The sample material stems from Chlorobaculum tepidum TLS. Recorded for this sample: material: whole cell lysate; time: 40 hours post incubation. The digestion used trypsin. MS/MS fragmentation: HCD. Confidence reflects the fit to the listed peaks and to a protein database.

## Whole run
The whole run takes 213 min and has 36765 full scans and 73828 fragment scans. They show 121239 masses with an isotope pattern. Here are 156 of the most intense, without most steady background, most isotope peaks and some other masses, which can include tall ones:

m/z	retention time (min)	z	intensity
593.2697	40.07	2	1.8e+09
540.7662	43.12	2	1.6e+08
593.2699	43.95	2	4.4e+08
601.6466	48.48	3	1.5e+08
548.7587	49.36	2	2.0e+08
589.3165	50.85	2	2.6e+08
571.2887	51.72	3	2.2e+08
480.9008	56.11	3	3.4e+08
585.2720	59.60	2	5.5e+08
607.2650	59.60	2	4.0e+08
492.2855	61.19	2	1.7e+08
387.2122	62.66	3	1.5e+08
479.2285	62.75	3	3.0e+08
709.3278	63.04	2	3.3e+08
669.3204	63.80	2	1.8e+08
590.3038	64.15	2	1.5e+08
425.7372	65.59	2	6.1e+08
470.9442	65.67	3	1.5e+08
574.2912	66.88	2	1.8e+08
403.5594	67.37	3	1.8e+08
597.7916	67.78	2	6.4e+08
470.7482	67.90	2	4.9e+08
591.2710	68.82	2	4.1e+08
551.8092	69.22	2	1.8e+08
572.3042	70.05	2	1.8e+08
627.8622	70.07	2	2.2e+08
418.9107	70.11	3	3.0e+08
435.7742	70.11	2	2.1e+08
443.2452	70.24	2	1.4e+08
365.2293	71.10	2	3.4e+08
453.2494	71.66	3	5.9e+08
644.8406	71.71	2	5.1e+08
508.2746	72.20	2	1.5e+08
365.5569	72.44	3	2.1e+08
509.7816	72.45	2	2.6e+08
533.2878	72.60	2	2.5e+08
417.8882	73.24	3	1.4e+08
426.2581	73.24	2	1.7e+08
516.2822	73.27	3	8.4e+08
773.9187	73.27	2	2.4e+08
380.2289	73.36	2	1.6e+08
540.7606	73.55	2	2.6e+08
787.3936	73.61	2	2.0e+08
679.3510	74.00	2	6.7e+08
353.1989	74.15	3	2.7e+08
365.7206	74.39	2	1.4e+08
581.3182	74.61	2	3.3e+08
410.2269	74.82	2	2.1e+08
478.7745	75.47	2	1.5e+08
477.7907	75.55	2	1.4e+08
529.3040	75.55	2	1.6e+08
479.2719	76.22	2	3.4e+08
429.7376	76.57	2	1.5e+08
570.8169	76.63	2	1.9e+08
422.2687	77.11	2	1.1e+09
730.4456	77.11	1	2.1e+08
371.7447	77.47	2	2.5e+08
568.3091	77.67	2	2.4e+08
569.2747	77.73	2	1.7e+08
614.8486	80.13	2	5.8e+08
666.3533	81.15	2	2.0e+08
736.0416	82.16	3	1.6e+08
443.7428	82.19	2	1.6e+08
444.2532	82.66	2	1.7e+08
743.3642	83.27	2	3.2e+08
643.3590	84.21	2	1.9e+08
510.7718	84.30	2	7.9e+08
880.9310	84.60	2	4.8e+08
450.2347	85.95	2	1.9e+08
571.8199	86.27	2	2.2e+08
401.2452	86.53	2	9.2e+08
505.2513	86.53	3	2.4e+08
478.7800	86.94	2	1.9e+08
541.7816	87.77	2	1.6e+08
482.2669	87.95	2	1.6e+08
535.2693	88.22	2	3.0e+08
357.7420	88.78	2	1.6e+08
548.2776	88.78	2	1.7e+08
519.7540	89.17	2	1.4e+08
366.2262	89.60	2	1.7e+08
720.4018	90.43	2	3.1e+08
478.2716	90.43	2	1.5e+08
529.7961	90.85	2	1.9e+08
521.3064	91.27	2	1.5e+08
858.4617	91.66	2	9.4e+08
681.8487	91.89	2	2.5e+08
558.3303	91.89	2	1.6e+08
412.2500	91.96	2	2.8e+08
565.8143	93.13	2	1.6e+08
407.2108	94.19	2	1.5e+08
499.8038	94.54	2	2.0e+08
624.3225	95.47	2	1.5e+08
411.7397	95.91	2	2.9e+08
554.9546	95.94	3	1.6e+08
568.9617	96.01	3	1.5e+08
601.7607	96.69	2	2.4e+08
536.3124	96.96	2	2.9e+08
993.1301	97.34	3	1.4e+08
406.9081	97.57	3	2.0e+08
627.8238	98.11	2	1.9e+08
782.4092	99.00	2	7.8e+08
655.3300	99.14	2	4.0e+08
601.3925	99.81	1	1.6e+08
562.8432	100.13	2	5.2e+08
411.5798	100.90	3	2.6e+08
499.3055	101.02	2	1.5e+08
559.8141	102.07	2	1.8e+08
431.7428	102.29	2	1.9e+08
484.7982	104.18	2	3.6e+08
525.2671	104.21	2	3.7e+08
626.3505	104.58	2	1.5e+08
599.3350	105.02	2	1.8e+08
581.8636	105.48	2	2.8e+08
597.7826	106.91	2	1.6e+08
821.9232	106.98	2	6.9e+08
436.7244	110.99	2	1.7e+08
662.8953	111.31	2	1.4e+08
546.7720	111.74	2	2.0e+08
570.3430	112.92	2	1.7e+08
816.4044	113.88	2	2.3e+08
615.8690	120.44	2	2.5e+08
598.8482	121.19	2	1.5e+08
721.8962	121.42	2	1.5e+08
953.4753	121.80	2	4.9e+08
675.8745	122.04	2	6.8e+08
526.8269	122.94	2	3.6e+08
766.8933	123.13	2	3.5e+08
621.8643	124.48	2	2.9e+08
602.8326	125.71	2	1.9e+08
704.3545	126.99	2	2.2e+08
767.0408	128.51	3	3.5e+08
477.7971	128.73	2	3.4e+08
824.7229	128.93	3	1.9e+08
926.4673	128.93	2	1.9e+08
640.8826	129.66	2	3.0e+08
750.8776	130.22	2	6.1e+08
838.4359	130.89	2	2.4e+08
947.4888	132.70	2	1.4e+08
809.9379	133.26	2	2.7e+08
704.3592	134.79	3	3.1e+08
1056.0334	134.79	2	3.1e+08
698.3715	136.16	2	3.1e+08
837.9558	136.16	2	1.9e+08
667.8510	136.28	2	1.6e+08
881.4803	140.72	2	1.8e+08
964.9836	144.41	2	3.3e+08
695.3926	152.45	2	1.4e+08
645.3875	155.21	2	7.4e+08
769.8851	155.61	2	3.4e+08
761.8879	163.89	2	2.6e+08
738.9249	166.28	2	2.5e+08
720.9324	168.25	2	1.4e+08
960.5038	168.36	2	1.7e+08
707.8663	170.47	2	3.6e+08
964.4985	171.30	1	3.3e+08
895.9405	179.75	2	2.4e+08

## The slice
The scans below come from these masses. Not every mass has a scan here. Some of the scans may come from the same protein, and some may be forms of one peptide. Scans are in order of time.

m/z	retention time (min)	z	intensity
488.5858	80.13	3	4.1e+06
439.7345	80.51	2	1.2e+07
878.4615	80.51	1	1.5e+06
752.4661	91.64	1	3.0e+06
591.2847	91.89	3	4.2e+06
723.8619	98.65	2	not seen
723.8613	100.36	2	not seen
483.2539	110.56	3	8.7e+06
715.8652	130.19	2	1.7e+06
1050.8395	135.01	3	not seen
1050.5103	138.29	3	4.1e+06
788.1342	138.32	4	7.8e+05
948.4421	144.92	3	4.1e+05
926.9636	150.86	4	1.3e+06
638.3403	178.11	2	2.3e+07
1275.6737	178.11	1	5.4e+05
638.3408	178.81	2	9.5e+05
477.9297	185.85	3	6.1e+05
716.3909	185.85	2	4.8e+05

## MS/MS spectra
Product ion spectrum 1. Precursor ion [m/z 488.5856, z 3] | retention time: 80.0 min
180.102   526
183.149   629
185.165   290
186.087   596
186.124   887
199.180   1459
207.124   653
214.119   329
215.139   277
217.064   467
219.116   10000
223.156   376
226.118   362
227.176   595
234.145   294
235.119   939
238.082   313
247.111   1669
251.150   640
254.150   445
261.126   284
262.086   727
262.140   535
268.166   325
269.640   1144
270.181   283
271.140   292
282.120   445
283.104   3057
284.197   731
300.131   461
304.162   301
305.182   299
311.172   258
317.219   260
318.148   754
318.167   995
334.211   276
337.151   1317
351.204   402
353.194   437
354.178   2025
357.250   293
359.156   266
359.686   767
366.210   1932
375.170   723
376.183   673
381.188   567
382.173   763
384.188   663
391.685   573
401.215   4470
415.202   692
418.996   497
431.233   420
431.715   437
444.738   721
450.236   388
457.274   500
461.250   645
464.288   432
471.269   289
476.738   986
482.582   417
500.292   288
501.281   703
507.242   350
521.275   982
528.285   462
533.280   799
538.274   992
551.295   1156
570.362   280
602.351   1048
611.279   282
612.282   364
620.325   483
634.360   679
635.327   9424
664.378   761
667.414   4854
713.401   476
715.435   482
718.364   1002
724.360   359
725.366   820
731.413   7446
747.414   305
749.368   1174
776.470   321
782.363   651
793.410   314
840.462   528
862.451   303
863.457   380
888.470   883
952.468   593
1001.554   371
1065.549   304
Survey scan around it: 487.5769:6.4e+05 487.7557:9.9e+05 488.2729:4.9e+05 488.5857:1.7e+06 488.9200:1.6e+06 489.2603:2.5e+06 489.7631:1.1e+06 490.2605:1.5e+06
Proposed sequence: QGNVLGLM[Oxidation]PHPER [very high]
From: Phosphoribosylformylglycinamidine synthase subunit PurQ (purQ, Q8KCS5)
Peak labels: b2 at 186.087 | y4-NH3^2 at 261.126 | y4^2 at 269.640 | int. VLG at 270.181 | int. GNV at 271.140 | b3-H2O at 282.120 | b3-NH3 at 283.104 | int. LGL at 284.197 | b3 at 300.131 | y2 at 304.162 | int. GLM[Oxidation] at 318.148 | y5^2 at 318.167 | y6-CH4SO^2 at 359.686 | b4-H2O at 381.188 | b4-NH3 at 382.173 | y3-NH3 at 384.188 | y6^2 at 391.685 | y3 at 401.215 | int. GLM[Oxidation]P at 415.202 | int. LGLM[Oxidation] at 431.233 | y8-CH4SO^2 at 444.738 | y8^2 at 476.738 | precursor-H2O^3 at 482.582 | y9-CH4SO^2 at 501.281 | y9^2 at 533.280 | y4 at 538.274 | b6-H2O at 551.295 | y5 at 635.327 | b7-H2O at 664.378 | y6-CH4SO at 718.364 | y6 at 782.363 | y8-CH4SO at 888.470 | y8 at 952.468 | y9-CH4SO at 1001.554 | y9 at 1065.549
Apparently also in the isolation window: LLELSDASK, 2+, precursor 488.27. Ions: b2 at 227.176 | y2 at 234.145 | y3 at 305.182 | y5 at 507.242 | y6 at 620.325 | y7 at 749.368 | y8 at 862.451

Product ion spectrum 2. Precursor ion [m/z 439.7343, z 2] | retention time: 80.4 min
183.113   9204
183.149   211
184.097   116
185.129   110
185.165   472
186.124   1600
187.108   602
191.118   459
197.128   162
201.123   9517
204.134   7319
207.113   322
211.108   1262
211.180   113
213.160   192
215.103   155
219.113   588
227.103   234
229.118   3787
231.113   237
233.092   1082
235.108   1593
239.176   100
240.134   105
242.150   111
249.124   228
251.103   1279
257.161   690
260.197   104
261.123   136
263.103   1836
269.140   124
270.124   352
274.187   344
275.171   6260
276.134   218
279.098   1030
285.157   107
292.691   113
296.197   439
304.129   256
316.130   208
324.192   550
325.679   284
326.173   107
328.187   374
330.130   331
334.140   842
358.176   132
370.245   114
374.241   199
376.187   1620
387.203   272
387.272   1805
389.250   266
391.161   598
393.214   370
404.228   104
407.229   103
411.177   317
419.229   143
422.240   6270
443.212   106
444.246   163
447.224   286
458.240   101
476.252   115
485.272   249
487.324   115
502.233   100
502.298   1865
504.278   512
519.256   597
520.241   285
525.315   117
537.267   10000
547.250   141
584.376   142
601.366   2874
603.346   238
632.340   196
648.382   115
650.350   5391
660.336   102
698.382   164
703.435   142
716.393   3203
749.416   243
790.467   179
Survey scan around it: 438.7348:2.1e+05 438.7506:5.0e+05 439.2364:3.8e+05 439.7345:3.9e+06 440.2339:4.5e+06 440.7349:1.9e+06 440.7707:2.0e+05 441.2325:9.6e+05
Proposed sequence: EVIDFAGK [very high]
From: Phosphoribosylformylglycinamidine synthase subunit PurQ (purQ, Q8KCS5)
Peak labels: int. VI-CO at 185.165 | y2-H2O at 186.124 | y2-NH3 at 187.108 | int. FA-CO at 191.118 | a2 at 201.123 | y2 at 204.134 | b2-H2O at 211.108 | int. VI at 213.160 | int. FA at 219.113 | b2 at 229.118 | int. DF-CO at 235.108 | y3-H2O at 257.161 | int. DF at 263.103 | y5^2 at 269.140 | y3 at 275.171 | int. FAG at 276.134 | b3-H2O at 324.192 | y6^2 at 325.679 | int. VID at 328.187 | int. DFA at 334.140 | int. IDF at 376.187 | int. DFAG at 391.161 | y4-H2O at 404.228 | y4 at 422.240 | int. IDFA at 447.224 | y5-H2O at 519.256 | y5-NH3 at 520.241 | y5 at 537.267 | y6-H2O at 632.340 | y6 at 650.350 | y7 at 749.416
Apparently also in the isolation window: YDVDIVR, 2+, precursor 440.23. Ions: y2 at 274.187 | b2 at 279.098 | y3 at 387.272 | y4 at 502.298 | y5 at 601.366 | y6 at 716.393

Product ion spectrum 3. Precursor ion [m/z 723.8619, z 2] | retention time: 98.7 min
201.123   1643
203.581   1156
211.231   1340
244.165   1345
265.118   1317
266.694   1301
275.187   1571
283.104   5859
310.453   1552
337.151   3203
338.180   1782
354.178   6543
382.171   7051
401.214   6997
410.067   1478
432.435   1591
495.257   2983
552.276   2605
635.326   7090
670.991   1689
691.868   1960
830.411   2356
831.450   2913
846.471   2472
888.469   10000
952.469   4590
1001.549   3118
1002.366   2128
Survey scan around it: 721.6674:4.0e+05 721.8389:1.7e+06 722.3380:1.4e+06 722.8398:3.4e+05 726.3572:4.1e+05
Compared with scan 1, the neutral mass is about 17.03 Da lighter. The peaks in common include scan 1's y3, y5 and y8. Moved by the same mass: that scan's b3 to 283.104.
Proposed sequence: [Gln->pyro-Glu]-QGNVLGLM[Oxidation]PHPER [very high]
From: Phosphoribosylformylglycinamidine synthase subunit PurQ (purQ, Q8KCS5)
Peak labels: b3 at 283.104 | a4 at 354.178 | b4 at 382.171 | y3 at 401.214 | b5 at 495.257 | b6 at 552.276 | y5 at 635.326 | y7-CH4SO at 831.450 | y8-CH4SO at 888.469 | y8 at 952.469 | y9-CH4SO at 1001.549

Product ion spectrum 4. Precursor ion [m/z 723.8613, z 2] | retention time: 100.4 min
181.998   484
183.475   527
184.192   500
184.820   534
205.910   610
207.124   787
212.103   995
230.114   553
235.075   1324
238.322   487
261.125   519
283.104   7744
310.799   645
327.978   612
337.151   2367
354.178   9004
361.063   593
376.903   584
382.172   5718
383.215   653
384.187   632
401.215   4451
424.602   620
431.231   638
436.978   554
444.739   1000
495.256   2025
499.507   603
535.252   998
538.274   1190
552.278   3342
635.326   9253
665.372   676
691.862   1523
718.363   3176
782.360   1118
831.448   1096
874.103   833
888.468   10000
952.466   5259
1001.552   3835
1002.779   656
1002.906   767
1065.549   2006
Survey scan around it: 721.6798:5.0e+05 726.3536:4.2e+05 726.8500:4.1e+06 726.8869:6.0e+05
Same precursor as scan 3, but 2 min later. The peaks in common include that scan's b3, b4, b5, b6, y3, y5 and y8.
Proposed sequence: [Gln->pyro-Glu]-QGNVLGLM[Oxidation]PHPER [very high]
From: Phosphoribosylformylglycinamidine synthase subunit PurQ (purQ, Q8KCS5)
Peak labels: int. LM[Oxidation] at 261.125 | b3 at 283.104 | a4 at 354.178 | b4 at 382.172 | y3-NH3 at 384.187 | y3 at 401.215 | int. LGLM[Oxidation] at 431.231 | b5 at 495.256 | b6-NH3 at 535.252 | y4 at 538.274 | b6 at 552.278 | y5 at 635.326 | precursor-CH4SO^2 at 691.862 | y6-CH4SO at 718.363 | y6 at 782.360 | y7-CH4SO at 831.448 | y8-CH4SO at 888.468 | y8 at 952.466 | y9-CH4SO at 1001.552 | y9 at 1065.549

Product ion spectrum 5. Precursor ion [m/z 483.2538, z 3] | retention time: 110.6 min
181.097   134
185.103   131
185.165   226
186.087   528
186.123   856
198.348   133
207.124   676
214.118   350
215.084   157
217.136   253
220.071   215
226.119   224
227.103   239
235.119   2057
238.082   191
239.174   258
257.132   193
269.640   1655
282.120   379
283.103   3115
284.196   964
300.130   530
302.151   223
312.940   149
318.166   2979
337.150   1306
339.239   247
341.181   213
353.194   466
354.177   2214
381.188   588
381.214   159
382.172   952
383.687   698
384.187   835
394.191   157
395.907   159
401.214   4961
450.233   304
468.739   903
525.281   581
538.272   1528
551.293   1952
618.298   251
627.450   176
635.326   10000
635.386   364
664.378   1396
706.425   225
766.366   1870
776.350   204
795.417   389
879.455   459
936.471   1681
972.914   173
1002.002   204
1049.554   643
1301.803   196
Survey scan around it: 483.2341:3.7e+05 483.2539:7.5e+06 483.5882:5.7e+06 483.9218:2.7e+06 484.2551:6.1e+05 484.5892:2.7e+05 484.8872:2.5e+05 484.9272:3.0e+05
Relative to scan 1, the neutral mass is about 16.00 Da lighter. The peaks in common include that scan's b2, b3, y3, y4, y4^2, y5 and y5^2. Shifted by that mass, divided by the ion's charge: scan 1's y6 to 766.366, y6^2 to 383.687, y8 to 936.471, y8^2 to 468.739, y9 to 1049.554.
Proposed sequence: QGNVLGLMPHPER [very high]
From: Phosphoribosylformylglycinamidine synthase subunit PurQ (purQ, Q8KCS5)
Peak labels: b2 at 186.087 | int. NV-CO at 186.123 | int. PH-CO at 207.124 | int. NV at 214.118 | int. PE at 227.103 | int. PH at 235.119 | y4^2 at 269.640 | b3-H2O at 282.120 | b3-NH3 at 283.103 | int. LGL at 284.196 | b3 at 300.130 | int. GLM at 302.151 | y5^2 at 318.166 | b4-H2O at 381.188 | b4-NH3 at 382.172 | y6^2 at 383.687 | y3-NH3 at 384.187 | y3 at 401.214 | y8^2 at 468.739 | y9^2 at 525.281 | y4 at 538.272 | b6-H2O at 551.293 | y5-NH3 at 618.298 | y5 at 635.326 | b7-H2O at 664.378 | y6 at 766.366 | b8-H2O at 795.417 | y7 at 879.455 | y8 at 936.471 | y9 at 1049.554

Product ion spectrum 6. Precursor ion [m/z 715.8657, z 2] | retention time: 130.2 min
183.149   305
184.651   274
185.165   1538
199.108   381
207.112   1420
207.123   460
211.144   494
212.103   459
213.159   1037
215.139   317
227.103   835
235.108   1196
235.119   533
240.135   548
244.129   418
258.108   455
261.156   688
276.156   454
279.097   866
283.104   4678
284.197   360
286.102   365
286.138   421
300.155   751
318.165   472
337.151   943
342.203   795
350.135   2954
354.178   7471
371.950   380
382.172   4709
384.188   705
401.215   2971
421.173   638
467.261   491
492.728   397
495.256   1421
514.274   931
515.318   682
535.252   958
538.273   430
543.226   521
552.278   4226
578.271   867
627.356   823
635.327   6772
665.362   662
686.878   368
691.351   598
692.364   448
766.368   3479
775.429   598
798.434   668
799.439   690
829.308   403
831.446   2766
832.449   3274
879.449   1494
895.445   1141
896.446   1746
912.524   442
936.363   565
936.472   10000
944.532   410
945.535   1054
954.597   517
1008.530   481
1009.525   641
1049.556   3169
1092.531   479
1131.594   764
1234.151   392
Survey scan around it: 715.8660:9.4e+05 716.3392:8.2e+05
Relative to scan 4, this peptide measures about 15.99 Da lighter. The peaks in common include scan 4's b3, b4, b5, b6, y3, y4 and y5. Moved by the same mass: scan 4's y6 to 766.368, y8 to 936.472, y9 to 1049.556.
Proposed sequence: [Gln->pyro-Glu]-QGNVLGLMPHPER [very high]
From: Phosphoribosylformylglycinamidine synthase subunit PurQ (purQ, Q8KCS5)
Peak labels: int. VL-CO at 185.165 | int. PE-CO at 199.108 | int. PH-CO at 207.123 | int. VL at 213.159 | int. PE at 227.103 | int. PH at 235.119 | b3 at 283.104 | int. LGL at 284.197 | a4 at 354.178 | b4 at 382.172 | y3-NH3 at 384.188 | y3 at 401.215 | a5 at 467.261 | b5 at 495.256 | b6-NH3 at 535.252 | y4 at 538.273 | b6 at 552.278 | y5 at 635.327 | b7 at 665.362 | y6 at 766.368 | y7 at 879.449 | y8 at 936.472 | y9 at 1049.556 | y10-NH3 at 1131.594
Apparently also in the isolation window: AYDALGFLGM[Oxidation]AQR, 2+, precursor 714.85. Ions: b2 at 235.108 | b3 at 350.135 | b4 at 421.173 | y5 at 578.271 | y6 at 691.351 | y8 at 895.445 | y9 at 1008.530

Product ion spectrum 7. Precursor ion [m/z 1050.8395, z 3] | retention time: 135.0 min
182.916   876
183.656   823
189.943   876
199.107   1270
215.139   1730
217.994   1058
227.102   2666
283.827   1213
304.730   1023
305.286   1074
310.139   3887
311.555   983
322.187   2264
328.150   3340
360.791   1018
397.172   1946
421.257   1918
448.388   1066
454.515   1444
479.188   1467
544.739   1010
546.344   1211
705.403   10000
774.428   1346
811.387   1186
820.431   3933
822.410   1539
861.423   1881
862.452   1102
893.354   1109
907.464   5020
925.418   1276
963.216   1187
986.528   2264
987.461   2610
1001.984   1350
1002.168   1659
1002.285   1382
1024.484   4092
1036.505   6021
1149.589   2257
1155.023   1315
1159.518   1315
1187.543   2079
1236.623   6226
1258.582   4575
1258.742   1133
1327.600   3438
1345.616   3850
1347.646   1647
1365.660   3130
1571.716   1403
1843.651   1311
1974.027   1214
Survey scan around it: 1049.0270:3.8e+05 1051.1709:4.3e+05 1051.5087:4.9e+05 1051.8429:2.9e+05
Proposed sequence: VPVAHGEGNYYASPETIESLESN[Deamidated]GQVVFR [very high]
From: Phosphoribosylformylglycinamidine synthase subunit PurQ (purQ, Q8KCS5)
Peak labels: int. PE-CO at 199.107 | int. TI at 215.139 | int. PE at 227.102 | int. PET-H2O at 310.139 | y2 at 322.187 | int. PET at 328.150 | y3 at 421.257 | y6 at 705.403 | y7 at 820.431 | b9 at 861.423 | y8 at 907.464 | b10 at 1024.484 | y9 at 1036.505 | y10 at 1149.589 | b11 at 1187.543 | y11 at 1236.623 | b12 at 1258.582 | b13-H2O at 1327.600 | b13 at 1345.616 | y12-H2O at 1347.646 | y12 at 1365.660 | b15 at 1571.716

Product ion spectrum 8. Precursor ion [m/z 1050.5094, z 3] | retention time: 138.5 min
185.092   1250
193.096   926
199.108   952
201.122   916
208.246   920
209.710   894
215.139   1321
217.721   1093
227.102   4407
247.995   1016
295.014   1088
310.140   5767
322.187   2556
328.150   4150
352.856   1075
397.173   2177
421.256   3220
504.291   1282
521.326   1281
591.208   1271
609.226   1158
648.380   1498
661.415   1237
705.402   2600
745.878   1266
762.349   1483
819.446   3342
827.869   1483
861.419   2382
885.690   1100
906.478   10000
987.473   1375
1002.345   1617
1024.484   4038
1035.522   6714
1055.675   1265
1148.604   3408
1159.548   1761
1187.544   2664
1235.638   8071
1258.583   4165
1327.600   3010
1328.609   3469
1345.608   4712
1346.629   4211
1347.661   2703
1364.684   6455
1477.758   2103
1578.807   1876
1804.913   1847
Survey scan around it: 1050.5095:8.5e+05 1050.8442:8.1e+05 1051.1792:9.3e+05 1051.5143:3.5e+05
Compared with scan 7, the neutral mass is about 0.99 Da lighter. Recurring here: that scan's b9, b10, b11, b12, b13, y2, y3 and y6. Shifted by that mass: scan 7's y7 to 819.446, y8 to 906.478, y9 to 1035.522, y10 to 1148.604, y11 to 1235.638.
Proposed sequence: VPVAHGEGNYYASPETIESLESNGQVVFR [very high]
From: Phosphoribosylformylglycinamidine synthase subunit PurQ (purQ, Q8KCS5)
Peak labels: int. SP at 185.092 | int. PE-CO at 199.108 | int. SL at 201.122 | int. TI at 215.139 | int. PE at 227.102 | int. PET-H2O at 310.140 | y2 at 322.187 | int. PET at 328.150 | y3 at 421.256 | b5 at 504.291 | y5 at 648.380 | y6 at 705.402 | y7 at 819.446 | b16-H2O^2 at 827.869 | b9 at 861.419 | y8 at 906.478 | b10 at 1024.484 | y9 at 1035.522 | y10 at 1148.604 | a11 at 1159.548 | b11 at 1187.544 | y11 at 1235.638 | b12 at 1258.583 | b13-H2O at 1327.600 | b13-H2O 13C at 1328.609 | b13 at 1345.608 | y12-NH3 at 1347.661 | y12 at 1364.684 | y13 at 1477.758 | y14 at 1578.807 | y16 at 1804.913

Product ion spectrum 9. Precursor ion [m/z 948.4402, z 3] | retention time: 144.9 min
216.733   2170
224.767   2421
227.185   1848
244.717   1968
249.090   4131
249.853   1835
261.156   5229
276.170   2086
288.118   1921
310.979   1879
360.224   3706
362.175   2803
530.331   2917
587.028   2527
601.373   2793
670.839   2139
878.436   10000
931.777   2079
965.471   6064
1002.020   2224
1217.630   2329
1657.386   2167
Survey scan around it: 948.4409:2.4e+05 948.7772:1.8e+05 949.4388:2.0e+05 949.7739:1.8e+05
Proposed sequence: YTDAWGNATAEANFNGSMNNIAGIVNK [low]
From: Phosphoribosylformylglycinamidine synthase subunit PurQ (purQ, Q8KCS5), if the peptide is right
Peak labels: y2 at 261.156 | int. TDA at 288.118 | y3 at 360.224 | y5 at 530.331 | y6 at 601.373 | y12 at 1217.630

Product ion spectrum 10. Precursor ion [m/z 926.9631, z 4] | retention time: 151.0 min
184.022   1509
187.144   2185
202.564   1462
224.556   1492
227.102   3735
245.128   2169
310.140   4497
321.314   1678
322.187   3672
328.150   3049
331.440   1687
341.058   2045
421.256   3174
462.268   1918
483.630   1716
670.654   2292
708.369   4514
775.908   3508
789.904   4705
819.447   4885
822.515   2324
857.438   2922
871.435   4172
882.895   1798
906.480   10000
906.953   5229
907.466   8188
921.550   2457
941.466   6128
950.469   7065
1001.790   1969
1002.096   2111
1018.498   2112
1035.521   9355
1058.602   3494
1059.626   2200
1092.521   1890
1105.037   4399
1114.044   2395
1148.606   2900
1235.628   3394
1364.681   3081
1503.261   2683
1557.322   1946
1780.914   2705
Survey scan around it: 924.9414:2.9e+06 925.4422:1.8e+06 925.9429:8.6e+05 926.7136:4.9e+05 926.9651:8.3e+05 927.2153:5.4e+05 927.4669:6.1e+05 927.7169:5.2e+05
Proposed sequence: GEVLRVPVAHGEGNYYASPETIESLESNGQVVFR as its M+1 isotope [high]
From: Phosphoribosylformylglycinamidine synthase subunit PurQ (purQ, Q8KCS5)
Peak labels: int. PE at 227.102 | int. PET-H2O at 310.140 | y2 at 322.187 | int. PET at 328.150 | y3 at 421.256 | b14^2 at 708.369 | b15^2 at 789.904 | y7 at 819.447 | b16^2 at 871.435 | y8 at 906.480 | b17^2 at 906.953 | b9 at 921.550 | b18-H2O^2 at 941.466 | b18^2 at 950.469 | y9-NH3 at 1018.498 | y9 at 1035.521 | b10 at 1058.602 | b21-H2O^2 at 1105.037 | b21^2 at 1114.044 | y10 at 1148.606 | y11 at 1235.628 | y12 at 1364.681

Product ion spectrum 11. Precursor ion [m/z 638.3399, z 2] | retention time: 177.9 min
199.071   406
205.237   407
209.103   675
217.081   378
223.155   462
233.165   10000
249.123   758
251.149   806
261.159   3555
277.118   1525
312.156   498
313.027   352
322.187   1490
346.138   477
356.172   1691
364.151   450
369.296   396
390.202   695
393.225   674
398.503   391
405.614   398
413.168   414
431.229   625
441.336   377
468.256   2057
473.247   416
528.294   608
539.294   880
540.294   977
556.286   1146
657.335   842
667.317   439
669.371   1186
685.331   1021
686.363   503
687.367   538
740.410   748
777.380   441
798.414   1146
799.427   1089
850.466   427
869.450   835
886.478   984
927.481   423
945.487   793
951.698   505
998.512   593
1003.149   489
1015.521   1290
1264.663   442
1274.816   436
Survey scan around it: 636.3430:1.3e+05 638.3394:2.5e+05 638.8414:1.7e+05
Proposed sequence: LFESLFAHLAGA [very high]
From: Phosphoribosylformylglycinamidine synthase subunit PurQ (purQ, Q8KCS5)
Peak labels: int. ES-H2O at 199.071 | int. AH at 209.103 | int. ES at 217.081 | int. HL-CO at 223.155 | a2 at 233.165 | int. FE-CO at 249.123 | int. HL at 251.149 | b2 at 261.159 | int. FE at 277.118 | int. AHL at 322.187 | int. FES-H2O at 346.138 | int. FAH at 356.172 | int. FES at 364.151 | b3 at 390.202 | int. AHLA at 393.225 | y5 at 468.256 | b8^2 at 473.247 | y6 at 539.294 | y7 at 686.363 | y9 at 886.478 | b8-H2O at 927.481 | b8 at 945.487 | y10 at 1015.521

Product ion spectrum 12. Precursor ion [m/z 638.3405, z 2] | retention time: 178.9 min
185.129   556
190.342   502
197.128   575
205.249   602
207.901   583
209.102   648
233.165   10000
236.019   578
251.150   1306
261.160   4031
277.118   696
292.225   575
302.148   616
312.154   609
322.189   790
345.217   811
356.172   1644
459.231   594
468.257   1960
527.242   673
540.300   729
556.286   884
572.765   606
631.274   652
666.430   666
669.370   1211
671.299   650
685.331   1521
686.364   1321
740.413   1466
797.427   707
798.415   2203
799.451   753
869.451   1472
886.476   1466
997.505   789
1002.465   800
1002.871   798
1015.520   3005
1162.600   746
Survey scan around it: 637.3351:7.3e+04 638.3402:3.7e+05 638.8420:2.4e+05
Same precursor as scan 11. The peaks in common include that scan's b2, y5, y7, y9 and y10.
Proposed sequence: LFESLFAHLAGA [very high]
From: Phosphoribosylformylglycinamidine synthase subunit PurQ (purQ, Q8KCS5)
Peak labels: int. LA at 185.129 | int. AH at 209.102 | a2 at 233.165 | int. HL at 251.150 | b2 at 261.160 | int. FE at 277.118 | int. AHL at 322.189 | int. FAH at 356.172 | b4-H2O at 459.231 | y5 at 468.257 | y7 at 686.364 | y8 at 799.451 | y9 at 886.476 | y10-H2O at 997.505 | y10 at 1015.520 | y11 at 1162.600

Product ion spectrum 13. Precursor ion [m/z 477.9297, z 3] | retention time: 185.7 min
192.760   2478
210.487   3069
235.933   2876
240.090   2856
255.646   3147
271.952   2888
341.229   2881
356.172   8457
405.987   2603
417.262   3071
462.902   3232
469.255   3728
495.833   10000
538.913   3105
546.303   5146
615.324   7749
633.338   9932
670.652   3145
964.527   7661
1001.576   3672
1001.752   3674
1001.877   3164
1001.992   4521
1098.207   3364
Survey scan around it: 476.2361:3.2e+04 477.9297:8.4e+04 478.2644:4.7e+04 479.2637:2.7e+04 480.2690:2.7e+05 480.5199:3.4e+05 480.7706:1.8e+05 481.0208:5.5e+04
Proposed sequence: RLFESLFAHLAGA [high]
From: Phosphoribosylformylglycinamidine synthase subunit PurQ (purQ, Q8KCS5)
Peak labels: int. FAH at 356.172 | b3 at 417.262 | int. LFAH at 469.255 | b4 at 546.303 | b5-H2O at 615.324 | b5 at 633.338 | b8 at 964.527

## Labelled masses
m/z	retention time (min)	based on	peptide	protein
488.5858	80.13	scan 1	QGNVLGLM[Oxidation]PHPER	purQ
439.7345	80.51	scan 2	EVIDFAGK	purQ
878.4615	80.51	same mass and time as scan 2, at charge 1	EVIDFAGK	purQ
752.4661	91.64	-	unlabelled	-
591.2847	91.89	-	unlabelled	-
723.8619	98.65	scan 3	[Gln->pyro-Glu]-QGNVLGLM[Oxidation]PHPER	purQ
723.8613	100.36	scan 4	[Gln->pyro-Glu]-QGNVLGLM[Oxidation]PHPER	purQ
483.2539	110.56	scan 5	QGNVLGLMPHPER	purQ
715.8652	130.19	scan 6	[Gln->pyro-Glu]-QGNVLGLMPHPER	purQ
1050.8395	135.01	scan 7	VPVAHGEGNYYASPETIESLESN[Deamidated]GQVVFR	purQ
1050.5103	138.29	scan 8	VPVAHGEGNYYASPETIESLESNGQVVFR	purQ
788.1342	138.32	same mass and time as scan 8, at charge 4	VPVAHGEGNYYASPETIESLESNGQVVFR	purQ
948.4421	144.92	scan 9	YTDAWGNATAEANFNGSMNNIAGIVNK (uncertain)	purQ, if the peptide is right
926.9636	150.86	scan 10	GEVLRVPVAHGEGNYYASPETIESLESNGQVVFR as its M+1 isotope	purQ
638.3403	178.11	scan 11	LFESLFAHLAGA	purQ
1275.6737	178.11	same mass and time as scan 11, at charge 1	LFESLFAHLAGA	purQ
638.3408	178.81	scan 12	LFESLFAHLAGA	purQ
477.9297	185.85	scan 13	RLFESLFAHLAGA	purQ
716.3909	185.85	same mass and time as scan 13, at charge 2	RLFESLFAHLAGA	purQ

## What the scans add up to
- Scans 1, 2, 3, 4, 5, 6, 7, 8, 10, 11, 12 and 13: 6 peptides of Phosphoribosylformylglycinamidine synthase subunit PurQ (purQ, Q8KCS5). These scans cover residues 74-81, 136-169, 197-209 and 222-234 of its 234 residues. Scan 9 may belong here too.